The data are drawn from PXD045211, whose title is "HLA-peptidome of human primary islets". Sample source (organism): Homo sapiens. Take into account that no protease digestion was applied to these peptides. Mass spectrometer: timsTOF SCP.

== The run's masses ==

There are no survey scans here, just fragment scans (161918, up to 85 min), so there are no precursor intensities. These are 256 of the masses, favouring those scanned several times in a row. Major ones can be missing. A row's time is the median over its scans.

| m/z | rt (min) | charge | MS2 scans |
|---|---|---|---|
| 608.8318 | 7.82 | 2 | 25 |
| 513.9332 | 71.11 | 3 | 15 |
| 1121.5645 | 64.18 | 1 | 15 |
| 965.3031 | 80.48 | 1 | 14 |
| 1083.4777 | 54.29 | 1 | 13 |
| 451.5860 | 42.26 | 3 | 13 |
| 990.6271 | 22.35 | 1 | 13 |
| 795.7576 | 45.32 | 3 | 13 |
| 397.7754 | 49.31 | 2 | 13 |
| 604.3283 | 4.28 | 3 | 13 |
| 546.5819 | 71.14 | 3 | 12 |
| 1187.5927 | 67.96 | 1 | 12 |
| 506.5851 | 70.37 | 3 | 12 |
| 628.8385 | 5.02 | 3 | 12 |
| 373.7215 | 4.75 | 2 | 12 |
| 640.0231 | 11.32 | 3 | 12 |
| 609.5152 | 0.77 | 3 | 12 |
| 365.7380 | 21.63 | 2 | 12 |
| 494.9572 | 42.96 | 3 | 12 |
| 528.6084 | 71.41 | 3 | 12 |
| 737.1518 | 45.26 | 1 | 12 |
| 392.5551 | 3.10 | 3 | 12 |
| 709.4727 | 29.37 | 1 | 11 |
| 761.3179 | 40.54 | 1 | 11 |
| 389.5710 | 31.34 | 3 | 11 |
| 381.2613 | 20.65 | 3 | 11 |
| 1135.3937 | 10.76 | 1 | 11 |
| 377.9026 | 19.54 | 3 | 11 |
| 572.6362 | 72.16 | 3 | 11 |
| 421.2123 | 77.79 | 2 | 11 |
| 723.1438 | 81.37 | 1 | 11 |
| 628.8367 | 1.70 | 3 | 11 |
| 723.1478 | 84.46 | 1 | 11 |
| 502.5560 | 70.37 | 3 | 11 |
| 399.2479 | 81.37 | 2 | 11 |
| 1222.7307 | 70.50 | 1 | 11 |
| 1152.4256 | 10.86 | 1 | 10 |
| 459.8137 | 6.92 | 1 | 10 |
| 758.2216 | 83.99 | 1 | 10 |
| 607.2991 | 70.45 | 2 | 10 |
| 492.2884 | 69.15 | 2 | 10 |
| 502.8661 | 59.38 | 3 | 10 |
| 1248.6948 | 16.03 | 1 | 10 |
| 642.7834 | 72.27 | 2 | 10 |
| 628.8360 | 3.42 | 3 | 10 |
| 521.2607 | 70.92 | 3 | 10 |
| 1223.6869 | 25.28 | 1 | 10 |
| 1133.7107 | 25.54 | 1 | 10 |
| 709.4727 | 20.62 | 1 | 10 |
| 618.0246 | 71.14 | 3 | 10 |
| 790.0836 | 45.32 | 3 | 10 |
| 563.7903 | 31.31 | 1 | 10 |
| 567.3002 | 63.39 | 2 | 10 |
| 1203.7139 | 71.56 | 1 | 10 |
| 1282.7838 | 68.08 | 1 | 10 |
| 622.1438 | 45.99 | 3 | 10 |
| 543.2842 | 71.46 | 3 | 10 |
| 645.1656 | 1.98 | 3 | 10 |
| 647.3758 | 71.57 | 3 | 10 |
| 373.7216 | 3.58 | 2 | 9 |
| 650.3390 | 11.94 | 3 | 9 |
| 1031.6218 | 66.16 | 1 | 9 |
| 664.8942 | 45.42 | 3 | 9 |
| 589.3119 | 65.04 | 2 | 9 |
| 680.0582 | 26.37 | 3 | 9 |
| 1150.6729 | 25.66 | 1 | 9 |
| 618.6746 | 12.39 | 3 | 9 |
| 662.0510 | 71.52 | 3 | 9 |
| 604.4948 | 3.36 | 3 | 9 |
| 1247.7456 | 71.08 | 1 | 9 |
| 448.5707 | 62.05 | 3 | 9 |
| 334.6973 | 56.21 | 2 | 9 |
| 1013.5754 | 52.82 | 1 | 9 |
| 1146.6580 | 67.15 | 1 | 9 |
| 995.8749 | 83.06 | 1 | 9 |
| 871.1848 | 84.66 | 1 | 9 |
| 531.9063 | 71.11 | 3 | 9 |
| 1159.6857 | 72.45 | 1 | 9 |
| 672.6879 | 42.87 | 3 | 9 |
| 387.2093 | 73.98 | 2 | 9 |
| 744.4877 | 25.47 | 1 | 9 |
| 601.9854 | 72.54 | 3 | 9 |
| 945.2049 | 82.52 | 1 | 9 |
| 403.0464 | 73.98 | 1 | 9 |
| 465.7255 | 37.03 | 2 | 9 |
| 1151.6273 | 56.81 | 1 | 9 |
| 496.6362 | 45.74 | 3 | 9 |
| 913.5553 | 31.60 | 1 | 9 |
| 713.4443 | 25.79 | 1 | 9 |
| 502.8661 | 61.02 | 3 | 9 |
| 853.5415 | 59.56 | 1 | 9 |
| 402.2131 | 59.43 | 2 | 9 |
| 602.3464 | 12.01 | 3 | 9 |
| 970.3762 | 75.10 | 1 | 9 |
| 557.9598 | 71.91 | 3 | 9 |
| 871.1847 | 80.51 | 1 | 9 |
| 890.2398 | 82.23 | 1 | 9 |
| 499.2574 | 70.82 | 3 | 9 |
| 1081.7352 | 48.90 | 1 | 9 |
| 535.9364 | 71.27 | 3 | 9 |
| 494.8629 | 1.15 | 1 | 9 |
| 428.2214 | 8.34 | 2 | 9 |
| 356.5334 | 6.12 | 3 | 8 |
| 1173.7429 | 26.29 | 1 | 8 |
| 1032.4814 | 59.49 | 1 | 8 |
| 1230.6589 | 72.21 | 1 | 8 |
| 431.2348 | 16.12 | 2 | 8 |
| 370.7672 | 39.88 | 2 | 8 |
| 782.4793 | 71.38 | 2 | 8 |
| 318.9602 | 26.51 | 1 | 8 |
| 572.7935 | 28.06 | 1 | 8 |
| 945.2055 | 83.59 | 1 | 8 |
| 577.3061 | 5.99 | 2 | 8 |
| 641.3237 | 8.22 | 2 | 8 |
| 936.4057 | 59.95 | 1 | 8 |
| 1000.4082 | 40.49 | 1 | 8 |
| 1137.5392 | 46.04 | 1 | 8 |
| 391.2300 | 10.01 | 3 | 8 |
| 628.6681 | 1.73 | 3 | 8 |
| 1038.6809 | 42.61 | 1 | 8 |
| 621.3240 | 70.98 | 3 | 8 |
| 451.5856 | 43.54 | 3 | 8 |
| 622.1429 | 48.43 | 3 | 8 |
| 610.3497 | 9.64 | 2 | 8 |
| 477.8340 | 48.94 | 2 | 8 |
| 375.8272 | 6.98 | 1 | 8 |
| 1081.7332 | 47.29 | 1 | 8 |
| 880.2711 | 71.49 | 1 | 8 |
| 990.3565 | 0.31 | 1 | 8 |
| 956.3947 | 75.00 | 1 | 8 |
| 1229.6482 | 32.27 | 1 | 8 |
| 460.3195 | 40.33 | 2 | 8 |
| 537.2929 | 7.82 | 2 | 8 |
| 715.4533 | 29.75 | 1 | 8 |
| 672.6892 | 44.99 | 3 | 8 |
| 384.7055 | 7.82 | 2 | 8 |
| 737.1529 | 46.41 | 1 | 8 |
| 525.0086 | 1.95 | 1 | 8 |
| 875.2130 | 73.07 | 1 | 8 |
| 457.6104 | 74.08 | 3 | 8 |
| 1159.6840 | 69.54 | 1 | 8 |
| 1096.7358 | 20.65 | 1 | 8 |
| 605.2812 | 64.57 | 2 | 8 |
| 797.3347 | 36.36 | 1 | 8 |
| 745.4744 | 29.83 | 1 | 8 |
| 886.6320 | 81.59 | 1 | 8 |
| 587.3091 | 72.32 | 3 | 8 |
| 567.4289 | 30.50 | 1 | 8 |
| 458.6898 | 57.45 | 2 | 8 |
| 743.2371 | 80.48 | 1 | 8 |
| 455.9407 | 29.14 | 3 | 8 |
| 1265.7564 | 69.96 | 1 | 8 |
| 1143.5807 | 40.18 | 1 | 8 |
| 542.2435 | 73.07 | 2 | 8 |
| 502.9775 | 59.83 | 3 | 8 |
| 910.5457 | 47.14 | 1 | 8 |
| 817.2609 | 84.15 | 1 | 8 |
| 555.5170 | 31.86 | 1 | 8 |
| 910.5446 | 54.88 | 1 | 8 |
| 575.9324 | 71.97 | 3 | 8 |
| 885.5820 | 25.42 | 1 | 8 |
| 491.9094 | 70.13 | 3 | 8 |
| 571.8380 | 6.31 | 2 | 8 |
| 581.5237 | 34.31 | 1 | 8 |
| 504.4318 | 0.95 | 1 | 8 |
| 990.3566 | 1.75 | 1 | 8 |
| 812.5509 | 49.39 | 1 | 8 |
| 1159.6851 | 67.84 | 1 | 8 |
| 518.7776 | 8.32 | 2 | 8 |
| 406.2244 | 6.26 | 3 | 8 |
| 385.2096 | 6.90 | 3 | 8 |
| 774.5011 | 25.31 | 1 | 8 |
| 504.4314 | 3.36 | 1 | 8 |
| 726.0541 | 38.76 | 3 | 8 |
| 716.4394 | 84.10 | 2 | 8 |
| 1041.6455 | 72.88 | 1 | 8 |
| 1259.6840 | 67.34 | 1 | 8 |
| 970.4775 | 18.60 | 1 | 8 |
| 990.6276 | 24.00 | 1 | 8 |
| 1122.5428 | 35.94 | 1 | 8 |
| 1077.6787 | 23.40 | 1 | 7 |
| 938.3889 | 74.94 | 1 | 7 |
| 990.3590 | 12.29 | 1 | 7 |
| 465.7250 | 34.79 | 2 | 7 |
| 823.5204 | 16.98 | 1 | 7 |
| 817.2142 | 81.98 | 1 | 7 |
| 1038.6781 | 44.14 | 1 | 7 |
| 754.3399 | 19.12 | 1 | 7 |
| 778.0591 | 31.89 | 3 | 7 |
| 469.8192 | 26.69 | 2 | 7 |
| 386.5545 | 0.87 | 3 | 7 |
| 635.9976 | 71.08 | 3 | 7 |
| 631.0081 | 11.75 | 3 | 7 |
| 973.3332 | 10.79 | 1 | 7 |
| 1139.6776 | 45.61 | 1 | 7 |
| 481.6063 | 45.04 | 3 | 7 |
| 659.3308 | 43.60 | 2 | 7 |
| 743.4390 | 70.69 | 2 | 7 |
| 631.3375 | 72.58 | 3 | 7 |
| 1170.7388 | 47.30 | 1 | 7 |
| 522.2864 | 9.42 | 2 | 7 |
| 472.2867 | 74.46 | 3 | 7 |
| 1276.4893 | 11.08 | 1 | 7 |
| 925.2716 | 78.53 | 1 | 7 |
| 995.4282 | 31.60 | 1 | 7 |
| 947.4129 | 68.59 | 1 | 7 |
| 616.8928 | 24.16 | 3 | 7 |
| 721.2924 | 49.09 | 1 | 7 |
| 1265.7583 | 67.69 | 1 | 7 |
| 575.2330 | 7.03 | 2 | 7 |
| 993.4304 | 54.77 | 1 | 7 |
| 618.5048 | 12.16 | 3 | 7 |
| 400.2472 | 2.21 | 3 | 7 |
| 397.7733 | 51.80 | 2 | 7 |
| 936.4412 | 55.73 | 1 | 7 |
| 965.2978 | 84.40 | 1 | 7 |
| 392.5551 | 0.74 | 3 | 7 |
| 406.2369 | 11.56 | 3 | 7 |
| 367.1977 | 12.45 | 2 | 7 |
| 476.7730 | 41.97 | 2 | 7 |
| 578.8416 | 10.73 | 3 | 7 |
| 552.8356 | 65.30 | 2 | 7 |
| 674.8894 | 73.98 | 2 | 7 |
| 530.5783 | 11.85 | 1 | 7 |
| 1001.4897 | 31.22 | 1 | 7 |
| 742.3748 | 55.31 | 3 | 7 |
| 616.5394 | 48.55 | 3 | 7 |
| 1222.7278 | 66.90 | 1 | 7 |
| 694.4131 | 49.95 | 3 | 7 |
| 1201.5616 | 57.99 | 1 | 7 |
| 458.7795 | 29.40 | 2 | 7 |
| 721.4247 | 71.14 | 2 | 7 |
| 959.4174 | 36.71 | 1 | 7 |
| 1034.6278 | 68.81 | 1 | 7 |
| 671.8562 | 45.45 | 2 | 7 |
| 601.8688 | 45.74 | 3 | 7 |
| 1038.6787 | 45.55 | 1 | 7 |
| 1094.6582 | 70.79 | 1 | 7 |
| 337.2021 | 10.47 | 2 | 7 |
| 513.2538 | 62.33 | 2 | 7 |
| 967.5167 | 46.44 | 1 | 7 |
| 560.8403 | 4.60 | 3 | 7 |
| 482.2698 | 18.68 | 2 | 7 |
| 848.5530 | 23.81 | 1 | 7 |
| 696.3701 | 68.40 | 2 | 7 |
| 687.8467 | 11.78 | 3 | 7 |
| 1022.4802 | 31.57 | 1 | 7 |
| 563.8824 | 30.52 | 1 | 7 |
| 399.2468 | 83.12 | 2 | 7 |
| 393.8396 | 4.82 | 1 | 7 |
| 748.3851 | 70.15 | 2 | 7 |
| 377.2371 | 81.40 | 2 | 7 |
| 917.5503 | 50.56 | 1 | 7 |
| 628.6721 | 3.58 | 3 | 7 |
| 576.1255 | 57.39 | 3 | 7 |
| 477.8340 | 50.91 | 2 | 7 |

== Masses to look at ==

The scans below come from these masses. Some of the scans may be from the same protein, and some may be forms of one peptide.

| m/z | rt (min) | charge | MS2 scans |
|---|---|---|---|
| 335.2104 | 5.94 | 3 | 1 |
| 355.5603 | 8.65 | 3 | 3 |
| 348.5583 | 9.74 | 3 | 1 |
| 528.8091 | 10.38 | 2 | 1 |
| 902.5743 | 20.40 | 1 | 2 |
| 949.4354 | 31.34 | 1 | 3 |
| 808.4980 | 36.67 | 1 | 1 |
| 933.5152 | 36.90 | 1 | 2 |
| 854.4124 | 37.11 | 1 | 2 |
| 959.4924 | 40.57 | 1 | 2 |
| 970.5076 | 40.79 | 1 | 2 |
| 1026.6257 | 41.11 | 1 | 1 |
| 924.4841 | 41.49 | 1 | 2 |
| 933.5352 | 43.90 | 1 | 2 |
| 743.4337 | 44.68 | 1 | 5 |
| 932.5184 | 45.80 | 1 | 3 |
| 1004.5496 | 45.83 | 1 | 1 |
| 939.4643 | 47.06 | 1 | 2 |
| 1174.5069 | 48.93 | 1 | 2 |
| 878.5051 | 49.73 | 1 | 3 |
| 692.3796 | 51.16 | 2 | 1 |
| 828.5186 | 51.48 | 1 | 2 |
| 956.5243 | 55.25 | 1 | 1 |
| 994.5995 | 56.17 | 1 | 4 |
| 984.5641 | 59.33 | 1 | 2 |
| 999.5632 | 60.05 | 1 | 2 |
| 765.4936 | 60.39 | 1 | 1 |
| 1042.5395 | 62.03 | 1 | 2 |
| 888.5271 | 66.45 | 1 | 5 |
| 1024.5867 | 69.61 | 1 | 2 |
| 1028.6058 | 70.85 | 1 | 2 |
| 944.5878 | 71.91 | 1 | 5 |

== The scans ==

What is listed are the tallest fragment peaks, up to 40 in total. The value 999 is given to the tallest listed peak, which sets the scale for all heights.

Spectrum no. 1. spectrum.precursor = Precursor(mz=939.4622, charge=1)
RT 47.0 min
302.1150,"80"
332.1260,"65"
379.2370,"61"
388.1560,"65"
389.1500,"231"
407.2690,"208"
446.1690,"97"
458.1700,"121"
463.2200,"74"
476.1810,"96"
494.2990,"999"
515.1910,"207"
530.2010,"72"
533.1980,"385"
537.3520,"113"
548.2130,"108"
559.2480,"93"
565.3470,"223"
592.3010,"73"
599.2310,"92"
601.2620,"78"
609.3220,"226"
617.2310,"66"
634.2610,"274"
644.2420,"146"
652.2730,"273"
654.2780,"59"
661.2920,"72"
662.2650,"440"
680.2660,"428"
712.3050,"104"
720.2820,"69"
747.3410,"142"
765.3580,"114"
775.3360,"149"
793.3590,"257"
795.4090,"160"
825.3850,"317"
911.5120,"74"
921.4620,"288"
Assignments:
  407.2690 y3
  494.2990 y4
  609.3220 y5
  795.4090 y6
  446.1690 b4
  533.1980 b5
  680.2660 b6
  793.3590 b7
  592.3010 y5-NH3
  515.1910 b5-H2O
  662.2650 b6-H2O
  775.3360 b7-H2O
  652.2730 a6
  765.3580 a7
  921.4620 precursor-H2O
  302.1150 internal WD
  389.1500 internal SWD
  463.2200 internal DSFL
  476.1810 internal SWDS
Best candidate: GSWDSFLK
ID confidence: very strong
Source protein: Guanine nucleotide-binding protein G(I)/G(S)/G(T) subunit beta-2 (GNB2, P62879) (or a close relative)

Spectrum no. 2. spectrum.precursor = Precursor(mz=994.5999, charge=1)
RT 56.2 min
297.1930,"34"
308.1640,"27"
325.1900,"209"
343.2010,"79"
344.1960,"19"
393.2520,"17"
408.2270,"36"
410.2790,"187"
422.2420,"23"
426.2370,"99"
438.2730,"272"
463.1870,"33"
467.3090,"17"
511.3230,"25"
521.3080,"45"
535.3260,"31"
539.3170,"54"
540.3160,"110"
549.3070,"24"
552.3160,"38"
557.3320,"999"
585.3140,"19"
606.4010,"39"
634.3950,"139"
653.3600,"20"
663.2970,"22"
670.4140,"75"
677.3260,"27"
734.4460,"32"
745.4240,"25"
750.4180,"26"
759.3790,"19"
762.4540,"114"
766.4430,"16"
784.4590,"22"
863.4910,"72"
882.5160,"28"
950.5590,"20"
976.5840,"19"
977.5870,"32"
Assignments:
  557.3320 y5
  670.4140 y6
  784.4590 y7
  325.1900 b3
  438.2730 b4
  535.3260 b5
  634.3950 b6
  762.4540 b7
  343.2010 y3-H2O
  539.3170 y5-H2O
  766.4430 y7-H2O
  745.4240 b7-NH3
  297.1930 a3
  410.2790 a4
  606.4010 a6
  976.5840 precursor-H2O
  422.2420 internal PNIP
  426.2370 internal PVQT
  521.3080 internal PNIPV
Best candidate: LPNIPVQTI
ID confidence: very strong
Source protein: Transferrin receptor protein 1 (TFRC, P02786)

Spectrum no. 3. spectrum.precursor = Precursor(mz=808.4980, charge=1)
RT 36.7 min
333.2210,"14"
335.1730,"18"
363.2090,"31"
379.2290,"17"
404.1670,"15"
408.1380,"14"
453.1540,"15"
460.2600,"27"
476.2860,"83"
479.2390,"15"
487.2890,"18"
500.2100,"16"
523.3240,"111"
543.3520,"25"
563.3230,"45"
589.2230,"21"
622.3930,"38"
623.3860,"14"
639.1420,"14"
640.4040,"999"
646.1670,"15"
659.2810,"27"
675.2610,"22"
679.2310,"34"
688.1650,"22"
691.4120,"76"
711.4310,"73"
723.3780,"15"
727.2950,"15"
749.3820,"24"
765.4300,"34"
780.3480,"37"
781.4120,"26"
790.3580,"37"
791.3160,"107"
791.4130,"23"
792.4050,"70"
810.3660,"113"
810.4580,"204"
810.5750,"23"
Assignments:
  333.2210 y3
  543.3520 y5
  640.4040 y6
  711.4310 y7
  363.2090 b4
  476.2860 b5
  563.3230 b6
  691.4120 b7
  622.3930 y6-H2O
  623.3860 y6-NH3
  379.2290 internal APPL
  523.3240 internal PPLSK
Best candidate: PAPPLSKV
ID confidence: very strong
Source protein: Neutrophil gelatinase-associated lipocalin (LCN2, P80188)

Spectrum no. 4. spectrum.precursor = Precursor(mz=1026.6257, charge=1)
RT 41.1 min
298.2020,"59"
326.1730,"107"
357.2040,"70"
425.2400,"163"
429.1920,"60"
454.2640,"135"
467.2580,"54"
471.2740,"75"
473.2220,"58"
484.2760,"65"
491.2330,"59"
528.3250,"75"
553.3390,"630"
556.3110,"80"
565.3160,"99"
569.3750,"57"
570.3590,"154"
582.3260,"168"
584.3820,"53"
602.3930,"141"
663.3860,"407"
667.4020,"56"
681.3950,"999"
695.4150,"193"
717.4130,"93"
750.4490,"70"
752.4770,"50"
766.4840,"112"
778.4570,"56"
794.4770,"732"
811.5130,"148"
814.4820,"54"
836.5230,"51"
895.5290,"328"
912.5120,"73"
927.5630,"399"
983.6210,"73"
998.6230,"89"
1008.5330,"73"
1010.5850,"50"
Assignments:
  602.3930 y5
  717.4130 y6
  927.5630 y8
  425.2400 b4
  553.3390 b5
  681.3950 b6
  794.4770 b7
  895.5290 b8
  584.3820 y5-H2O
  663.3860 b6-H2O
  766.4840 a7
  326.1730 internal PLD
  454.2640 internal PLDK
  582.3260 internal PLDKQ
  695.4150 internal PLDKQI
Best candidate: VPLDKQITI
ID confidence: very strong
Source protein: Guanine nucleotide-binding protein-like 3 (GNL3, Q9BVP2)

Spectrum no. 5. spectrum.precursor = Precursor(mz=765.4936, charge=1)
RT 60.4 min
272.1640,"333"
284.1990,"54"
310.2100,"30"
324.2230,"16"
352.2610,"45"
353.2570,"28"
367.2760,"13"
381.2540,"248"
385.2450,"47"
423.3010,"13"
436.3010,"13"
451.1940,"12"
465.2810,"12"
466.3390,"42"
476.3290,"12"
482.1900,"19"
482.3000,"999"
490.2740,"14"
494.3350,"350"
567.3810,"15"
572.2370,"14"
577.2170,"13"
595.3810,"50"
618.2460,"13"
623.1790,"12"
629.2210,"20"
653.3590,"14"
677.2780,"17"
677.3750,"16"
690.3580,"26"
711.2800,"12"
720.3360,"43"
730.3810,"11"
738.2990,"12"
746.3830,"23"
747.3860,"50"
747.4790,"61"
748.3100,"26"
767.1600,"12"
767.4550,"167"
Assignments:
  272.1640 y3
  385.2450 y4
  482.3000 y5
  595.3810 y6
  284.1990 b3
  381.2540 b4
  494.3350 b5
  476.3290 b5-H2O
  353.2570 a4
  466.3390 a5
  747.4790 precursor-H2O
Best candidate: VAIPLPGV
ID confidence: very strong
Source protein: Periodic tryptophan protein 2 homolog (PWP2, Q15269)

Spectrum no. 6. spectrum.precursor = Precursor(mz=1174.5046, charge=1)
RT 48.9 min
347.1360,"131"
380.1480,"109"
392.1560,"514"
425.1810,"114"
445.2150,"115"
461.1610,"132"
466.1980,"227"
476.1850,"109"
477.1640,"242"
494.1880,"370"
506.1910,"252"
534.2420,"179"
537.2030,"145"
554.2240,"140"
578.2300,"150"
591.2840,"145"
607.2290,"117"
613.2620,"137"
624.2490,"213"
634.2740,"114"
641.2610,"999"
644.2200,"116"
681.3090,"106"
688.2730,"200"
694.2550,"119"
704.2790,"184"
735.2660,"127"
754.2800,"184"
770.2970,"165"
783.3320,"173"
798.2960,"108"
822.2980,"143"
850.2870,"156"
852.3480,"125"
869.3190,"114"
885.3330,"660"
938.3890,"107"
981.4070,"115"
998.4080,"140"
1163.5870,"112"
Assignments:
  534.2420 y5
  681.3090 y6
  380.1480 b3
  494.1880 b4
  641.2610 b5
  770.2970 b6
  885.3330 b7
  998.4080 b8
  981.4070 b8-NH3
  466.1980 a4
  613.2620 a5
  425.1810 internal YNF
  506.1910 internal NFED
  554.2240 internal EYNF
Best candidate: SEYNFEDLSA
ID confidence: very strong
Source protein: Forkhead box protein J3 (FOXJ3, Q9UPW0)

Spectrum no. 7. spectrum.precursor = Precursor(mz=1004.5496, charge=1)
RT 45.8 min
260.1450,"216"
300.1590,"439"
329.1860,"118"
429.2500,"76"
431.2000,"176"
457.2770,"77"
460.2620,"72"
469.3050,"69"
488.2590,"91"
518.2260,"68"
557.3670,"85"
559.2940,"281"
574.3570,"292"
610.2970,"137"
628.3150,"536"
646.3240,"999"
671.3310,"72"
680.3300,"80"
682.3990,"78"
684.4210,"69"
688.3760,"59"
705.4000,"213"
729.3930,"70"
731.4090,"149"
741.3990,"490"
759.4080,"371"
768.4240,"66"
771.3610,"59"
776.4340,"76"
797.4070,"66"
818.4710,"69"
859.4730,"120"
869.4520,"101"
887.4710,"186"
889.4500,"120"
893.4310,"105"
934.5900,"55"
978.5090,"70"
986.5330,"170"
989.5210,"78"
Assignments:
  574.3570 y5
  705.4000 y6
  818.4710 y7
  300.1590 b3
  431.2000 b4
  559.2940 b5
  646.3240 b6
  759.4080 b7
  887.4710 b8
  688.3760 y6-NH3
  628.3150 b6-H2O
  741.3990 b7-H2O
  869.4520 b8-H2O
  731.4090 a7
  859.4730 a8
  986.5330 precursor-H2O
  260.1450 internal MK
  329.1860 internal SLQ
  457.2770 internal KSLQ
  460.2620 internal LMKS
Best candidate: DALMKSLQV
ID confidence: very strong
Source protein: G-rich sequence factor 1 (GRSF1, Q12849)

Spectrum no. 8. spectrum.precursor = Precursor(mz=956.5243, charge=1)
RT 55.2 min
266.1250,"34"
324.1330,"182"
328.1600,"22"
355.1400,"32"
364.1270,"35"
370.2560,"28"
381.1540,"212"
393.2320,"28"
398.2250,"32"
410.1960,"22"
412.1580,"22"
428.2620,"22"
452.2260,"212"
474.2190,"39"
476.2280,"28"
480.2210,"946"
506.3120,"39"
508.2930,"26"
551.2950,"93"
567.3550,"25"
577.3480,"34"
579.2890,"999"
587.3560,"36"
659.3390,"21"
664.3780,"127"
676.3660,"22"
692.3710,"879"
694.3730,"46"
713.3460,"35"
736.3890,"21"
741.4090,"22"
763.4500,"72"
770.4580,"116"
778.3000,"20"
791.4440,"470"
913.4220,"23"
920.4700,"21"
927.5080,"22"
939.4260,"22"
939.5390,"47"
Assignments:
  770.4580 y7
  324.1330 b3
  381.1540 b4
  480.2210 b5
  579.2890 b6
  692.3710 b7
  791.4440 b8
  452.2260 a5
  551.2950 a6
  664.3780 a7
  763.4500 a8
  266.1250 internal AHG
  393.2320 internal HGVV
Best candidate: DAHGVVIVF
ID confidence: very strong
Source protein: Intraflagellar transport protein 22 homolog (IFT22, Q9H7X7)

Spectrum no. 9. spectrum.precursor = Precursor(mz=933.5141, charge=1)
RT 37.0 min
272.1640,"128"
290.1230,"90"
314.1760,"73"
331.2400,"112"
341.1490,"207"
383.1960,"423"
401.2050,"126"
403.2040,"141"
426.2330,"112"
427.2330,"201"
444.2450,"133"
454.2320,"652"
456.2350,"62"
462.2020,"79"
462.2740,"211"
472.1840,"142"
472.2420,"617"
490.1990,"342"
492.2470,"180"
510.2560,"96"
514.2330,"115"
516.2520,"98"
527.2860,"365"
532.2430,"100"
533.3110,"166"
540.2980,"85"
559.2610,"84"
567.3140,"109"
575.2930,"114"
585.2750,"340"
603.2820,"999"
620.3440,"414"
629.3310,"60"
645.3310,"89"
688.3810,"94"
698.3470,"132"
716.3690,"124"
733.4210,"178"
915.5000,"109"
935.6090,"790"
Assignments:
  331.2400 y3
  462.2740 y4
  533.3110 y5
  620.3440 y6
  733.4210 y7
  314.1760 b3
  401.2050 b4
  472.2420 b5
  603.2820 b6
  716.3690 b7
  383.1960 b4-H2O
  454.2320 b5-H2O
  585.2750 b6-H2O
  698.3470 b7-H2O
  444.2450 a5
  575.2930 a6
  688.3810 a7
  915.5000 precursor-H2O
  272.1640 internal ISA
  290.1230 internal SAM
  403.2040 internal ISAM
Best candidate: AEISAMLKA
ID confidence: very strong
Source protein: Ribonucleases P/MRP protein subunit POP1 (POP1, Q99575)

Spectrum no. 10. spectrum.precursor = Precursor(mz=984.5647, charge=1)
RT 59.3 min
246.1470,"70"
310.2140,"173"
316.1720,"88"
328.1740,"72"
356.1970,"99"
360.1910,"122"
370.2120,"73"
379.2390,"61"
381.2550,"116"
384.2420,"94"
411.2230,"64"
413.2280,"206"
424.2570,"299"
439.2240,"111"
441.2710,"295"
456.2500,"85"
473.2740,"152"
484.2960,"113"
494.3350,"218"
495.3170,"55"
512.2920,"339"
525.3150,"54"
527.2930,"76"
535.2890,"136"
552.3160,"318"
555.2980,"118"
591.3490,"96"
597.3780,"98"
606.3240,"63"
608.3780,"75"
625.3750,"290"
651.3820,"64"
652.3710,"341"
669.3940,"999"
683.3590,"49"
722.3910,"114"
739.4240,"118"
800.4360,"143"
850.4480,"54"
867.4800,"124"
Assignments:
  246.1470 y2
  360.1910 y3
  473.2740 y4
  669.3940 y6
  800.4360 y7
  316.1720 b3
  413.2280 b4
  512.2920 b5
  625.3750 b6
  739.4240 b7
  867.4800 b8
  456.2500 y4-NH3
  652.3710 y6-NH3
  722.3910 b7-NH3
  850.4480 b8-NH3
  484.2960 a5
  597.3780 a6
  310.2140 internal PVL
  328.1740 internal MPV
  356.1970 internal LNQ
  424.2570 internal PVLN
  552.3160 internal PVLNQ
Best candidate: ALMPVLNQV
ID confidence: very strong
Source protein: Exosome complex component MTR3 (EXOSC6, Q5RKV6)

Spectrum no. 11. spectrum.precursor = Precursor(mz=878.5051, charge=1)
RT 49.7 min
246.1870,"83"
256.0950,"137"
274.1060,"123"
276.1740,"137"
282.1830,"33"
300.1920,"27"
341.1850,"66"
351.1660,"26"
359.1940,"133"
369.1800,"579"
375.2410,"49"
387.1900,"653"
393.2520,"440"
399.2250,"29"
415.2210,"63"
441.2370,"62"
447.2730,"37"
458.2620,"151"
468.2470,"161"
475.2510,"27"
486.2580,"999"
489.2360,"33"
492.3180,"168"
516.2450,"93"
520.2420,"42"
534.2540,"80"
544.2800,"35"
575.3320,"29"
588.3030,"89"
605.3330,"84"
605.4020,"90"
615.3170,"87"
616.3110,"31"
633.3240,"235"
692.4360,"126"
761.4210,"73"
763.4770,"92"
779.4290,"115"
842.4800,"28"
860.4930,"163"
Assignments:
  246.1870 y2
  393.2520 y3
  492.3180 y4
  605.4020 y5
  692.4360 y6
  763.4770 y7
  274.1060 b3
  387.1900 b4
  486.2580 b5
  633.3240 b6
  761.4210 b7
  375.2410 y3-H2O
  369.1800 b4-H2O
  468.2470 b5-H2O
  615.3170 b6-H2O
  359.1940 a4
  458.2620 a5
  605.3330 a6
  860.4930 precursor-H2O
  276.1740 internal FK
  282.1830 internal SLV-H2O
  300.1920 internal SLV
  616.3110 b6-H2O 13C
Best candidate: DASLVFKV
ID confidence: very strong
Source protein: ATP-binding cassette sub-family E member 1 (ABCE1, P61221)

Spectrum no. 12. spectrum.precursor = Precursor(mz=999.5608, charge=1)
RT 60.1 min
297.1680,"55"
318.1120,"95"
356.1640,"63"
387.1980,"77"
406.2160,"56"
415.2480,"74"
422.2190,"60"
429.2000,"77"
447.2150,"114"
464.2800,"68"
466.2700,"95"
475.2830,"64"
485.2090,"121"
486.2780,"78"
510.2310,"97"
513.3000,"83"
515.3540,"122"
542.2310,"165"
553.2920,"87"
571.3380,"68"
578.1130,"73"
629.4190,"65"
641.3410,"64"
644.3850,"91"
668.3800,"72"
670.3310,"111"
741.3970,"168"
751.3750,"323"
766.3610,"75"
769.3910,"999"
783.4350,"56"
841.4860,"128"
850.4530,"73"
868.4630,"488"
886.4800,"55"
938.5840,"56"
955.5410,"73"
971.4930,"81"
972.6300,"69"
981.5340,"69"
Assignments:
  515.3540 y5
  644.3850 y6
  356.1640 b3
  485.2090 b4
  542.2310 b5
  670.3310 b6
  769.3910 b7
  868.4630 b8
  751.3750 b7-H2O
  850.4530 b8-H2O
  741.3970 a7
  981.5340 precursor-H2O
  318.1120 internal MEG
Best candidate: (pyro)-QLMEGKVVL
ID confidence: very strong
Source protein: Small subunit processome component 20 homolog (UTP20, O75691)

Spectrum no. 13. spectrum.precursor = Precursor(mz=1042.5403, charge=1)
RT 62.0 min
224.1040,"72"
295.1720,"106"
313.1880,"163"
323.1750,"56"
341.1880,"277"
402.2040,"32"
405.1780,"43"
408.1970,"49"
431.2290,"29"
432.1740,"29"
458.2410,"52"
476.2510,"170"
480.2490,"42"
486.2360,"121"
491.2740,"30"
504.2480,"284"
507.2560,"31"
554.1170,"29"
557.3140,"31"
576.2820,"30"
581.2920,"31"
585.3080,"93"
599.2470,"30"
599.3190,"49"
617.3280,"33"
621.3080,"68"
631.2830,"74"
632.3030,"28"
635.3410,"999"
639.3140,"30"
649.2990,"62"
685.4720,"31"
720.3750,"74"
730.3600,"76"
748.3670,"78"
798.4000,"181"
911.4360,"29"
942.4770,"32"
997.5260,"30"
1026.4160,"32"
Assignments:
  295.1720 y2
  635.3410 y6
  798.4000 y7
  408.1970 b3
  649.2990 b6
  748.3670 b7
  911.4360 b8
  617.3280 y6-H2O
  631.2830 b6-H2O
  730.3600 b7-H2O
  621.3080 a6
  720.3750 a7
  341.1880 internal PGSV
  405.1780 internal YPGS
  431.2290 internal LYPG
  504.2480 internal PGSVY
Best candidate: MLYPGSVYL
ID confidence: very strong
Source protein: Phosphatidylserine lipase ABHD16A (ABHD16A, O95870)

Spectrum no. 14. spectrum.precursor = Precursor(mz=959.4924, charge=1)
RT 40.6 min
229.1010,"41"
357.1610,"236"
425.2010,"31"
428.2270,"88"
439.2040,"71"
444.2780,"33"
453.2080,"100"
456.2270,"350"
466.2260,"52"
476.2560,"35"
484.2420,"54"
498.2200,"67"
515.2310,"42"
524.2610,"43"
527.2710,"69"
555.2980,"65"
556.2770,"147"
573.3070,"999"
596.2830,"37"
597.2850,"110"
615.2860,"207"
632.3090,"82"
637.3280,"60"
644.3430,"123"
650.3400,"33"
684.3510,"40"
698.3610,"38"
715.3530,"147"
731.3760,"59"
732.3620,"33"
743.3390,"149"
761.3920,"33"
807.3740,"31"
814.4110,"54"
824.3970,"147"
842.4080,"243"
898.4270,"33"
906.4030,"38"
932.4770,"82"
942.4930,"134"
Assignments:
  476.2560 y4
  573.3070 y5
  644.3430 y6
  731.3760 y7
  484.2420 b5
  615.2860 b6
  743.3390 b7
  842.4080 b8
  556.2770 y5-NH3
  466.2260 b5-H2O
  824.3970 b8-H2O
  715.3530 a7
  814.4110 a8
  229.1010 internal PM
  357.1610 internal PMQ
  456.2270 internal PMQV
Best candidate: VESAPMQVV
ID confidence: very strong
Source protein: RE1-silencing transcription factor (REST, Q13127)

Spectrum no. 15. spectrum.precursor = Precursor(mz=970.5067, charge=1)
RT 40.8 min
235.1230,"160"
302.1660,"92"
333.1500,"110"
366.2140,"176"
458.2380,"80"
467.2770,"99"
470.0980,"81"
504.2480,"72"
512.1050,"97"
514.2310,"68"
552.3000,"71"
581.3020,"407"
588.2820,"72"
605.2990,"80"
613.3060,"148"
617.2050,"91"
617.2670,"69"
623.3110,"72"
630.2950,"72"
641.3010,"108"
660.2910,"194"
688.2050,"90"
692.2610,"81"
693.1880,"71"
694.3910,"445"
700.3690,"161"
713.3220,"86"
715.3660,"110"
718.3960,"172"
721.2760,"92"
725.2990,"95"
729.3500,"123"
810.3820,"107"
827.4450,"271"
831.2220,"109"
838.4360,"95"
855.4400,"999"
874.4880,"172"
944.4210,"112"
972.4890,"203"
Assignments:
  366.2140 y3
  467.2770 y4
  581.3020 y6
  694.3910 y7
  504.2480 b5
  605.2990 b6
  718.3960 b7
  855.4400 b8
  235.1230 y2-H2O
  700.3690 b7-H2O
  827.4450 a8
Best candidate: FEIGGTIHP
ID confidence: very strong
Source protein: Glycerol-3-phosphate acyltransferase 3 (GPAT3, Q53EU6)

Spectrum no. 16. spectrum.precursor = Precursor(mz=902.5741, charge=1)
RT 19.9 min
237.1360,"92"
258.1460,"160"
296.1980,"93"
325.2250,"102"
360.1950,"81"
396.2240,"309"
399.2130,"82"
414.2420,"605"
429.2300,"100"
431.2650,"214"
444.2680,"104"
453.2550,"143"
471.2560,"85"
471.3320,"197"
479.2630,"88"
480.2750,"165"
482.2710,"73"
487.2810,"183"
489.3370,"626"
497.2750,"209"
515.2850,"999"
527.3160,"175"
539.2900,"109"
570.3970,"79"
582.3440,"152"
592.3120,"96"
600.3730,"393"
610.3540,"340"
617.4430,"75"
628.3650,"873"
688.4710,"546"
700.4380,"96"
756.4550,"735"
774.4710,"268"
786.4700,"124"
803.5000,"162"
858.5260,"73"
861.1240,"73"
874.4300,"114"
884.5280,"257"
Assignments:
  489.3370 y4
  617.4430 y5
  688.4710 y6
  803.5000 y7
  414.2420 b4
  515.2850 b5
  628.3650 b6
  756.4550 b7
  471.3320 y4-H2O
  786.4700 y7-NH3
  396.2240 b4-H2O
  497.2750 b5-H2O
  610.3540 b6-H2O
  258.1460 a3
  487.2810 a5
  600.3730 a6
Best candidate: VDAKTLKK
ID confidence: very strong
Source protein: X-ray repair cross-complementing protein 5 (XRCC5, P13010)

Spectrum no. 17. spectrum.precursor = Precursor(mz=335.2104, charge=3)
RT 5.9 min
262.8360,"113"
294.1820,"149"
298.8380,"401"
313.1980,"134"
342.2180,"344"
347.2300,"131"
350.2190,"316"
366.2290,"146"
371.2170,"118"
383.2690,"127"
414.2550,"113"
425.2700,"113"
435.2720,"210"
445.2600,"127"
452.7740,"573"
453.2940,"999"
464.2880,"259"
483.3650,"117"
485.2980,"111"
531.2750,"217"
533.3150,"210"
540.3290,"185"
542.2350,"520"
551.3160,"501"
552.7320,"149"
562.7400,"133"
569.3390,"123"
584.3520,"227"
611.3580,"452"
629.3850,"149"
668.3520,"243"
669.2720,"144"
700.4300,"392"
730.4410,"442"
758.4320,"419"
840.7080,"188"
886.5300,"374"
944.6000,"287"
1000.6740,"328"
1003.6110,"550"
Assignments:
  464.2880 y4
  551.3160 y5
  453.2940 b4
  540.3290 b5
  611.3580 b6
  758.4320 b7
  886.5300 b8
  533.3150 y5-H2O
  730.4410 a7
  1003.6110 precursor
Best candidate: ARPKSAFKV
ID confidence: very strong
Source protein: Melanoma-associated antigen D1 (MAGED1, Q9Y5V3)

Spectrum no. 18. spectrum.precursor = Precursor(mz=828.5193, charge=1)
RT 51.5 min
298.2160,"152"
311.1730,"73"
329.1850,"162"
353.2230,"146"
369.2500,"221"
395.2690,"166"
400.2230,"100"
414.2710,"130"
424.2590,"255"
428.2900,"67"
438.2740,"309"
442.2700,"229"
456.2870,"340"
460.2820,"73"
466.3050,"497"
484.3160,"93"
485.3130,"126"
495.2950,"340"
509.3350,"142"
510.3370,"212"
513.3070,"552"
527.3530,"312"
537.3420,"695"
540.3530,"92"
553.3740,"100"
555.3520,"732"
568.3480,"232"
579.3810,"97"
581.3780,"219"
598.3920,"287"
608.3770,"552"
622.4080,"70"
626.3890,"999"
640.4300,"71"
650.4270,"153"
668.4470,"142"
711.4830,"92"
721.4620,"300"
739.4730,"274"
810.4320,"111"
Assignments:
  460.2820 y5
  298.2160 b3
  369.2500 b4
  456.2870 b5
  555.3520 b6
  626.3890 b7
  739.4730 b8
  442.2700 y5-H2O
  513.3070 y6-H2O
  438.2740 b5-H2O
  537.3420 b6-H2O
  608.3770 b7-H2O
  721.4620 b8-H2O
  428.2900 a5
  527.3530 a6
  598.3920 a7
  711.4830 a8
  329.1850 internal AASV
Best candidate: LLAASVALA
ID confidence: strong
Not ruled out: LALASGLLA [very weak]
More than one peptide fits the precursor and some of the fragments.
Source protein: Neuronal pentraxin-2 (NPTX2, P47972)

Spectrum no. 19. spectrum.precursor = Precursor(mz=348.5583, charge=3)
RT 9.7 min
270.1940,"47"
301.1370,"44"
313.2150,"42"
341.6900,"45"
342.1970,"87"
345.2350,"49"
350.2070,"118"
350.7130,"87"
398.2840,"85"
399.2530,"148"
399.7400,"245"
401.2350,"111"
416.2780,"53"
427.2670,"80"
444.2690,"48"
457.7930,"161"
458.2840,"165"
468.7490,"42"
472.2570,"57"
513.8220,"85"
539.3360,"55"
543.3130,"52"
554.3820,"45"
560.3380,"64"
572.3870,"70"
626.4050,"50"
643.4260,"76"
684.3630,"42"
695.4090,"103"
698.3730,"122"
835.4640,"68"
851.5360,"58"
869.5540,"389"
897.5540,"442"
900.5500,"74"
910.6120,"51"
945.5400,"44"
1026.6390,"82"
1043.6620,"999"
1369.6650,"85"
Assignments:
  572.3870 y5
  643.4260 y6
  444.2690 y8++
  270.1940 b2
  401.2350 b3
  472.2570 b4
  543.3130 b5
  350.2070 b6++
  399.7400 b7++
  897.5540 b8
  626.4050 y6-NH3
  341.6900 b6-NH3++
  869.5540 a8
  1043.6620 precursor
  350.7130 b6++ 13C
Best candidate: RLMAARVVK
ID confidence: very strong
Source protein: ATP-binding cassette sub-family E member 1 (ABCE1, P61221)

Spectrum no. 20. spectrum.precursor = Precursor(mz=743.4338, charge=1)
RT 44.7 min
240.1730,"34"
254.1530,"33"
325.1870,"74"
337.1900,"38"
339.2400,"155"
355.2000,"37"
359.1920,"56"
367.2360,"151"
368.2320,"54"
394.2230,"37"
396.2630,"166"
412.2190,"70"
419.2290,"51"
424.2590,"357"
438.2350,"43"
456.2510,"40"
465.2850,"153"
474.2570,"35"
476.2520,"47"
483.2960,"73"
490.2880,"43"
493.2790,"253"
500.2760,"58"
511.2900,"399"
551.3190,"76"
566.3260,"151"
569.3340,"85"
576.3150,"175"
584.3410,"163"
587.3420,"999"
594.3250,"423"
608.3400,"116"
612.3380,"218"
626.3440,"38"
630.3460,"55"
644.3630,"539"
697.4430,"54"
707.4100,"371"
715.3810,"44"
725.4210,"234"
Assignments:
  490.2880 y5
  587.3420 y6
  644.3630 y7
  254.1530 b3
  367.2360 b4
  424.2590 b5
  511.2900 b6
  612.3380 b7
  359.1920 y4-H2O
  569.3340 y6-H2O
  493.2790 b6-H2O
  594.3250 b7-H2O
  339.2400 a4
  396.2630 a5
  483.2960 a6
  584.3410 a7
  725.4210 precursor-H2O
  325.1870 internal GPLG
  355.2000 internal PLGS
  456.2510 internal PLGST
Best candidate: VGPLGSTI
ID confidence: very strong
Source protein: DAZ-associated protein 2 (DAZAP2, Q15038)

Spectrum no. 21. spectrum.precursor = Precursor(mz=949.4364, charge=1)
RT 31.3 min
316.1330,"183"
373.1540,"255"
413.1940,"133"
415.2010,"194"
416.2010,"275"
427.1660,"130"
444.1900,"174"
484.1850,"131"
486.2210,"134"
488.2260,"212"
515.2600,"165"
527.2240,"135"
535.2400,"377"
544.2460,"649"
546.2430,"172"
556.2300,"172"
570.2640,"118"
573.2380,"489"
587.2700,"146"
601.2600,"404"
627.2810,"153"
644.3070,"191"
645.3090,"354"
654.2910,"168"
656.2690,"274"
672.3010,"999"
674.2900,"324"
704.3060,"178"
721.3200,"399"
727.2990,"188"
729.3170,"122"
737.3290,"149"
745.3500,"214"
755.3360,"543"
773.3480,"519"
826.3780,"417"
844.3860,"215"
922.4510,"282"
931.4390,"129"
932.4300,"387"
Assignments:
  535.2400 y6
  721.3200 y7
  415.2010 b3
  544.2460 b4
  601.2600 b5
  672.3010 b6
  773.3480 b7
  844.3860 b8
  654.2910 b6-H2O
  755.3360 b7-H2O
  826.3780 b8-H2O
  644.3070 a6
  745.3500 a7
  316.1330 internal EW
  373.1540 internal WEG
  444.1900 internal WEGA
Best candidate: VEWEGATAS
ID confidence: very strong
Source protein: Metal-response element-binding transcription factor 2 (MTF2, Q9Y483)

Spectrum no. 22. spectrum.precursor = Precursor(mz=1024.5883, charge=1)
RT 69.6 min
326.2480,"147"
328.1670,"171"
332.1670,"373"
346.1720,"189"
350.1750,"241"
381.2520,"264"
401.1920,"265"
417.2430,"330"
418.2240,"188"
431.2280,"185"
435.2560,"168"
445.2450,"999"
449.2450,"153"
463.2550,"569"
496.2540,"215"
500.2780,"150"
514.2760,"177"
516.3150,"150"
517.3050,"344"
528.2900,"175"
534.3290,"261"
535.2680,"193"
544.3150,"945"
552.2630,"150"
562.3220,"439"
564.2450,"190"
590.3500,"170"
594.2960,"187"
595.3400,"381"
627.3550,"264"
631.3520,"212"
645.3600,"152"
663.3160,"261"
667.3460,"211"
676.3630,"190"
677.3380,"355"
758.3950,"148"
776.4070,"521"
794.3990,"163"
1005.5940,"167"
Assignments:
  463.2550 b4
  562.3220 b5
  794.3990 b7
  631.3520 y6-H2O
  445.2450 b4-H2O
  544.3150 b5-H2O
  776.4070 b7-H2O
  435.2560 a4
  534.3290 a5
  332.1670 internal VMT
  350.1750 internal YSV
Best candidate: VLYSVMTLV
ID confidence: strong
Not ruled out: LTSFLISLM [very weak]
More than one peptide fits the precursor and some of the fragments.
Source protein: Translocon-associated protein subunit gamma (SSR3, Q9UNL2)

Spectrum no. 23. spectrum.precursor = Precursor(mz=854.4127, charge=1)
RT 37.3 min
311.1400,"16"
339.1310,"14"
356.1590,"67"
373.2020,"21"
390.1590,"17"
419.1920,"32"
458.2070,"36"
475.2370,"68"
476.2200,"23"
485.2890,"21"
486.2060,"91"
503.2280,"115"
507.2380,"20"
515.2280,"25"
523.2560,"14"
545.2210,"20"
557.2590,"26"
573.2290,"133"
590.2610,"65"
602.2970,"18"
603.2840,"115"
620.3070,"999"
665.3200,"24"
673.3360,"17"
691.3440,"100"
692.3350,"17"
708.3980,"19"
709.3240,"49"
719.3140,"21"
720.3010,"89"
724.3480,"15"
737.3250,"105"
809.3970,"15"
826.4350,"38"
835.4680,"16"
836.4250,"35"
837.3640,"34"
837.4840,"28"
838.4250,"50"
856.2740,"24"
Assignments:
  523.2560 y5
  620.3070 y6
  691.3440 y7
  419.1920 b4
  476.2200 b5
  590.2610 b6
  737.3250 b7
  602.2970 y6-H2O
  603.2840 y6-NH3
  673.3360 y7-H2O
  458.2070 b5-H2O
  573.2290 b6-NH3
  719.3140 b7-H2O
  720.3010 b7-NH3
  709.3240 a7
  837.3640 precursor-NH3
  356.1590 internal PSGN
  503.2280 internal PSGNF
Best candidate: YAPSGNFV
ID confidence: very strong
Source protein: Guanine nucleotide-binding protein G(I)/G(S)/G(T) subunit beta-2 (GNB2, P62879) (or a close relative)

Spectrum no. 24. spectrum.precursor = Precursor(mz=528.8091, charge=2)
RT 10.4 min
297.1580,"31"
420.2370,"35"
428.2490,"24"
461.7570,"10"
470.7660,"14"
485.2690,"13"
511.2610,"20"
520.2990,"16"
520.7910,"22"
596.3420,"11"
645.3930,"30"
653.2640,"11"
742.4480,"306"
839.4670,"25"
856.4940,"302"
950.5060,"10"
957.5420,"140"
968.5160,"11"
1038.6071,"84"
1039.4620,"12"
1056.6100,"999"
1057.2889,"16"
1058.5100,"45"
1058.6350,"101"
Assignments:
  645.3930 y6
  742.4480 y7
  856.4940 y8
  957.5420 y9
  839.4670 y8-NH3
  420.2370 y8-NH3++
  470.7660 y9-NH3++
  297.1580 b3-H2O
  520.2990 precursor-NH3++
  1056.6100 precursor
  596.3420 internal PDIAAK
Best candidate: VTNPDIAAKK
ID confidence: strong
Source protein: Small subunit processome component 20 homolog (UTP20, O75691)

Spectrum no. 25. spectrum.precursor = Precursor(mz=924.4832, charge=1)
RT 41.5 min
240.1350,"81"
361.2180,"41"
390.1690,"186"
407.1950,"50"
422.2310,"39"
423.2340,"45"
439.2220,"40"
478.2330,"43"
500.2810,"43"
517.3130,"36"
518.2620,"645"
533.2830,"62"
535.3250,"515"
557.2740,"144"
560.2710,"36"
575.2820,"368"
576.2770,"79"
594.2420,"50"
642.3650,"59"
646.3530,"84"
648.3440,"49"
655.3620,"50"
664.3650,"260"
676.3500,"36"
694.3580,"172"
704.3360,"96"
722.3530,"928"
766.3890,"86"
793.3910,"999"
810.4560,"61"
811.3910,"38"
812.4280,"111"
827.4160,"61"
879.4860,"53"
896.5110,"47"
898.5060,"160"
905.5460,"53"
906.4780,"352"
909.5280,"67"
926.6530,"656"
Assignments:
  535.3250 y5
  664.3650 y6
  390.1690 b3
  518.2620 b4
  575.2820 b5
  722.3530 b6
  793.3910 b7
  646.3530 y6-H2O
  557.2740 b5-H2O
  704.3360 b6-H2O
  694.3580 a6
  906.4780 precursor-H2O
  478.2330 internal YEKG
  576.2770 b5 13C
Best candidate: PYEKGFAL
ID confidence: very strong
Source protein: Leukotriene A-4 hydrolase (LTA4H, P09960)

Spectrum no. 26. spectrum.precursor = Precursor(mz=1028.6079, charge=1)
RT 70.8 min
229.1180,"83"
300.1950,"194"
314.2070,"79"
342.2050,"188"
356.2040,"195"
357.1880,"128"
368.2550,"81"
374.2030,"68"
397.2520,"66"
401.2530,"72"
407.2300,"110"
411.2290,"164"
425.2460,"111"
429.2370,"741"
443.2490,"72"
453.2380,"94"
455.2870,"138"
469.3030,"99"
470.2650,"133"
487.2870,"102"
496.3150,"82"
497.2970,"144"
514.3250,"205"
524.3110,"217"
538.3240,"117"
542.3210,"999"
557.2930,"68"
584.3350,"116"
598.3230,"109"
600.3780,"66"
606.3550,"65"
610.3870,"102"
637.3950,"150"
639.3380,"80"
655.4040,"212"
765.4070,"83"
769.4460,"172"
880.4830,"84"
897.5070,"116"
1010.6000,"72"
Assignments:
  374.2030 y3
  487.2870 y4
  600.3780 y5
  300.1950 b3
  429.2370 b4
  542.3210 b5
  655.4040 b6
  769.4460 b7
  897.5070 b8
  470.2650 y4-NH3
  411.2290 b4-H2O
  524.3110 b5-H2O
  637.3950 b6-H2O
  880.4830 b8-NH3
  514.3250 a5
  1010.6000 precursor-H2O
  229.1180 internal VE
  342.2050 internal LVE
  455.2870 internal LVEL
Best candidate: SLVELLNQI
ID confidence: strong
Source protein: Clustered mitochondria protein homolog (CLUH, O75153)

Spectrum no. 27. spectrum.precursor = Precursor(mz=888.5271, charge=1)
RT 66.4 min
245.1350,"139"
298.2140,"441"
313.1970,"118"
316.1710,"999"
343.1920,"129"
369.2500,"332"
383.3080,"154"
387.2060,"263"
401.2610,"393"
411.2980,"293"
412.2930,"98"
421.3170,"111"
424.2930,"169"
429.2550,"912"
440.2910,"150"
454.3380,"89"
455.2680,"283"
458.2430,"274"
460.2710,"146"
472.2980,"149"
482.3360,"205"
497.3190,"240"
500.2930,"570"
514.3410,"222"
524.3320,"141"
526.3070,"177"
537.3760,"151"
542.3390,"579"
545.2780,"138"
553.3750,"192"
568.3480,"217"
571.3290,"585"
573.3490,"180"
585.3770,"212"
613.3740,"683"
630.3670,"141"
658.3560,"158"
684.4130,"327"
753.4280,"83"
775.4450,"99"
Assignments:
  460.2710 y5
  245.1350 b2
  316.1710 b3
  429.2550 b4
  542.3390 b5
  613.3740 b6
  684.4130 b7
  524.3320 b5-H2O
  753.4280 b8-H2O
  401.2610 a4
  514.3410 a5
  585.3770 a6
  298.2140 internal LAL
  369.2500 internal ALLA
  411.2980 internal LALL
Best candidate: MLALLAASV
ID confidence: very strong
Source protein: Neuronal pentraxin-2 (NPTX2, P47972)

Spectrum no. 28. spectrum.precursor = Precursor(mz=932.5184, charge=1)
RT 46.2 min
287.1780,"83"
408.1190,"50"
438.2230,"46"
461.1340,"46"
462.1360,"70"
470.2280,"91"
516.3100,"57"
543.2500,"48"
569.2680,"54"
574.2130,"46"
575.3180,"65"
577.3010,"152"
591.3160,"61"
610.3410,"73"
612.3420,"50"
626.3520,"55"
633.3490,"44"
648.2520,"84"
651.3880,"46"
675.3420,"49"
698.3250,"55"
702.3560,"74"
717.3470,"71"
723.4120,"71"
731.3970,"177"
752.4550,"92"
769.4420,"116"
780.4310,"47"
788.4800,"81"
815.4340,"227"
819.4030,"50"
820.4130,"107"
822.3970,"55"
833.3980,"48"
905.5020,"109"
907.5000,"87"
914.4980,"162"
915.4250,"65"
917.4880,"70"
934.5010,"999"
Assignments:
  575.3180 y6
  769.4420 y8
  702.3560 b7
  815.4340 b8
  914.4980 precursor-H2O
Best candidate: YPPGSTVLV
ID confidence: strong
Source protein: DAZ-associated protein 2 (DAZAP2, Q15038)

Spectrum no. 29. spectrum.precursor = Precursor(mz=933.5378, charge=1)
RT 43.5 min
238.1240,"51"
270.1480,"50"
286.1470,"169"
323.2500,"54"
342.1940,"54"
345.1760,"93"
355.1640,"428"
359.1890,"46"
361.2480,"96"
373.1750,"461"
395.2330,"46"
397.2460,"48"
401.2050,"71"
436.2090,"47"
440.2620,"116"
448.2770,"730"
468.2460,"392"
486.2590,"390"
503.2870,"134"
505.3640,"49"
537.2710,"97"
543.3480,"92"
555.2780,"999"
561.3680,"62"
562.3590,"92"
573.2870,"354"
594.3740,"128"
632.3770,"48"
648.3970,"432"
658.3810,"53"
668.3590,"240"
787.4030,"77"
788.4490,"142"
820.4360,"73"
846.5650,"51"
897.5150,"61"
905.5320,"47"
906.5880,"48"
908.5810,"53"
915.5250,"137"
Assignments:
  361.2480 y3
  448.2770 y4
  561.3680 y5
  648.3970 y6
  286.1470 b2
  373.1750 b3
  486.2590 b4
  573.2870 b5
  787.4030 b7
  543.3480 y5-H2O
  468.2460 b4-H2O
  555.2780 b5-H2O
  668.3590 b6-H2O
  345.1760 a3
  915.5250 precursor-H2O
Best candidate: RESISLTK
ID confidence: weak
Not ruled out: GLDSLSKLT [very weak]
More than one peptide fits the precursor and some of the fragments.
Source protein: Retroelement silencing factor 1 (RESF1, Q9HCM1), if the peptide is right

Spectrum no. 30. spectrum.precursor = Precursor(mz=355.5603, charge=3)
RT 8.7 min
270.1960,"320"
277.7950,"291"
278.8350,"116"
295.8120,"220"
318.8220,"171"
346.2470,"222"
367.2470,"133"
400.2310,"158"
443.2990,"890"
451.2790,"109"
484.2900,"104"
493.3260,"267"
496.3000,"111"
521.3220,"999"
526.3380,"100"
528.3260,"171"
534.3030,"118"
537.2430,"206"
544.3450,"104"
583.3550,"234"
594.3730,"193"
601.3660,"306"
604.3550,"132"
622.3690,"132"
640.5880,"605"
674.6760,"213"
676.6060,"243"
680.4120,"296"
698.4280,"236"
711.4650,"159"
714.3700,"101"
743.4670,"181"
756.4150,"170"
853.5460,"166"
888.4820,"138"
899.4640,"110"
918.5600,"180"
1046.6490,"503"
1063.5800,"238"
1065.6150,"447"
Assignments:
  346.2470 y3
  443.2990 y4
  544.3450 y5
  601.3660 y6
  698.4280 y7
  270.1960 b2
  367.2470 b3
  521.3220 b5
  622.3690 b6
  918.5600 b9
  526.3380 y5-H2O
  583.3550 y6-H2O
  680.4120 y7-H2O
  604.3550 b6-H2O
  493.3260 a5
  594.3730 a6
Best candidate: RLPPGTPKAK
ID confidence: very strong
Source protein: Trafficking protein particle complex subunit 14 (TRAPPC14, Q8WVR3)

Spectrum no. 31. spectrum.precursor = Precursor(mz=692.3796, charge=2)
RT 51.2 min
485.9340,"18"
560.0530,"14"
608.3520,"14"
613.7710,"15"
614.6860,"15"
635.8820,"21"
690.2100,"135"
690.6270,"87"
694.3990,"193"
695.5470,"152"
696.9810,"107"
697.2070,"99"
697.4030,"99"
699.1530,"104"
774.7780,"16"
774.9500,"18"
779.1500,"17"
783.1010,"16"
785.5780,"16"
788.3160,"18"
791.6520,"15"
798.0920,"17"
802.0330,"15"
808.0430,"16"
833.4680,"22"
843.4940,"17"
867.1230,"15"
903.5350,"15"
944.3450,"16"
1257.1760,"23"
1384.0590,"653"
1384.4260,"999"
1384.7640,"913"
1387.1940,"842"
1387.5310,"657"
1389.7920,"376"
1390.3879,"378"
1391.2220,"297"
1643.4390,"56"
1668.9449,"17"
Assignments: none
Best candidate: unidentified

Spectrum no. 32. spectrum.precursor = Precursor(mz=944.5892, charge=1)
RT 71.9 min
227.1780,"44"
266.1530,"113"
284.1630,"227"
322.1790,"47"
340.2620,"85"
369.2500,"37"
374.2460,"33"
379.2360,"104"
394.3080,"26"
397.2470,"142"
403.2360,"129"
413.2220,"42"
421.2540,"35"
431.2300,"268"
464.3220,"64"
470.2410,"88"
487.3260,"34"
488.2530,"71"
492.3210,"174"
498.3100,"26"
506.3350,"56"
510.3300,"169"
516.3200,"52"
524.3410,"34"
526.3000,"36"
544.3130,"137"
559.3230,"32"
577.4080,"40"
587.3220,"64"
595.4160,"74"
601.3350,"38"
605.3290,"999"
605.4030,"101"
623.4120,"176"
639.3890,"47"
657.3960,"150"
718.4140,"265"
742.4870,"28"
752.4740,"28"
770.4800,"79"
Assignments:
  322.1790 y3
  421.2540 y4
  605.3290 y6
  718.4140 y7
  227.1780 b2
  340.2620 b3
  524.3410 b5
  623.4120 b6
  770.4800 b7
  403.2360 y4-H2O
  587.3220 y6-H2O
  506.3350 b5-H2O
  605.4030 b6-H2O
  752.4740 b7-H2O
  595.4160 a6
  742.4870 a7
  266.1530 internal PSV-H2O
  284.1630 internal PSV
  397.2470 internal LPSV
  431.2300 internal PSVF
  488.2530 internal PSVFG
Best candidate: ILLPSVFGV
ID confidence: very strong
Source protein: Glycerol-3-phosphate acyltransferase 3 (GPAT3, Q53EU6)

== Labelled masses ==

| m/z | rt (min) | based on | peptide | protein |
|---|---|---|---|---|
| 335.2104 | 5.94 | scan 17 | ARPKSAFKV | MAGED1 |
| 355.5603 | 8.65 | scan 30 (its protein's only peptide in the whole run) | RLPPGTPKAK | TRAPPC14 (rests on one peptide) |
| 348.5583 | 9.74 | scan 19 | RLMAARVVK | ABCE1 |
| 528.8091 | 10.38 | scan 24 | VTNPDIAAKK | UTP20 |
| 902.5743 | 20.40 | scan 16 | VDAKTLKK | XRCC5 |
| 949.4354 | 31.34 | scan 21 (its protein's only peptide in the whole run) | VEWEGATAS | MTF2 (rests on one peptide) |
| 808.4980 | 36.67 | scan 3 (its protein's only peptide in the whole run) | PAPPLSKV | LCN2 (rests on one peptide) |
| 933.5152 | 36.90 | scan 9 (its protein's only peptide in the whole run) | AEISAMLKA | POP1 (rests on one peptide) |
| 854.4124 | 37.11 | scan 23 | YAPSGNFV | GNB2 (or a close relative) |
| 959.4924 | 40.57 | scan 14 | VESAPMQVV | REST |
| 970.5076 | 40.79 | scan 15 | FEIGGTIHP | GPAT3 |
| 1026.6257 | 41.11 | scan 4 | VPLDKQITI | GNL3 |
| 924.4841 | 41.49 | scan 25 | PYEKGFAL | LTA4H |
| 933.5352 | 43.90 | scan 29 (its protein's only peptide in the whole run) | RESISLTK (uncertain) | RESF1, if the peptide is right (rests on one peptide) |
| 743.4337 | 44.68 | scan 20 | VGPLGSTI | DAZAP2 |
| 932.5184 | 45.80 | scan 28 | YPPGSTVLV | DAZAP2 |
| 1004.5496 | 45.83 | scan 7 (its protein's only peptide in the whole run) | DALMKSLQV | GRSF1 (rests on one peptide) |
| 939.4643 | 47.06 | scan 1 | GSWDSFLK | GNB2 (or a close relative) |
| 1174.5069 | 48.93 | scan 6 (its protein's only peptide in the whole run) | SEYNFEDLSA | FOXJ3 (rests on one peptide) |
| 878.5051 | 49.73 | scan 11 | DASLVFKV | ABCE1 |
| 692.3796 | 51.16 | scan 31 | not assigned | - |
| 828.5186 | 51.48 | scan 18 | LLAASVALA | NPTX2 |
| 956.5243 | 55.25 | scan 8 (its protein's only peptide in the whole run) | DAHGVVIVF | IFT22 (rests on one peptide) |
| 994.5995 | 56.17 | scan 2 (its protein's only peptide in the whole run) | LPNIPVQTI | TFRC (rests on one peptide) |
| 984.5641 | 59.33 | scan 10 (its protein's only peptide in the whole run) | ALMPVLNQV | EXOSC6 (rests on one peptide) |
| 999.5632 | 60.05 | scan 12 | (pyro)-QLMEGKVVL | UTP20 |
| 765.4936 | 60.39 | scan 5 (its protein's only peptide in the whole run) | VAIPLPGV | PWP2 (rests on one peptide) |
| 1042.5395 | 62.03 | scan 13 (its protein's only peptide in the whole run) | MLYPGSVYL | ABHD16A (rests on one peptide) |
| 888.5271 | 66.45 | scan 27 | MLALLAASV | NPTX2 |
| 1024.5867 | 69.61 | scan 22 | VLYSVMTLV | SSR3 |
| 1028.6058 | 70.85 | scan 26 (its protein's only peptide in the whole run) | SLVELLNQI | CLUH (rests on one peptide) |
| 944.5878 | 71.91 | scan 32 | ILLPSVFGV | GPAT3 |

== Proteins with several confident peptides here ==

- Scans 1 and 23: 2 peptides of Guanine nucleotide-binding protein G(I)/G(S)/G(T) subunit beta-2 (GNB2, P62879). These scans cover residues 105-112 and 330-337 of its 340 residues. Each could also come from a close relative.
- Scans 11 and 19: 2 peptides of ATP-binding cassette sub-family E member 1 (ABCE1, P61221). These scans cover residues 326-333 and 497-505 of its 599 residues.
- Scans 12 and 24: 2 peptides of Small subunit processome component 20 homolog (UTP20, O75691). These scans cover residues 1596-1604 and 2736-2745 of its 2785 residues.
- Scans 15 and 32: 2 peptides of Glycerol-3-phosphate acyltransferase 3 (GPAT3, Q53EU6). These scans cover residues 22-30 and 320-328 of its 434 residues.
- Scans 18 and 27: 2 peptides of Neuronal pentraxin-2 (NPTX2, P47972). These scans cover residues 1-12 of its 431 residues.
- Scans 20 and 28: 2 peptides of DAZ-associated protein 2 (DAZAP2, Q15038). These scans cover residues 80-87 and 98-106 of its 168 residues.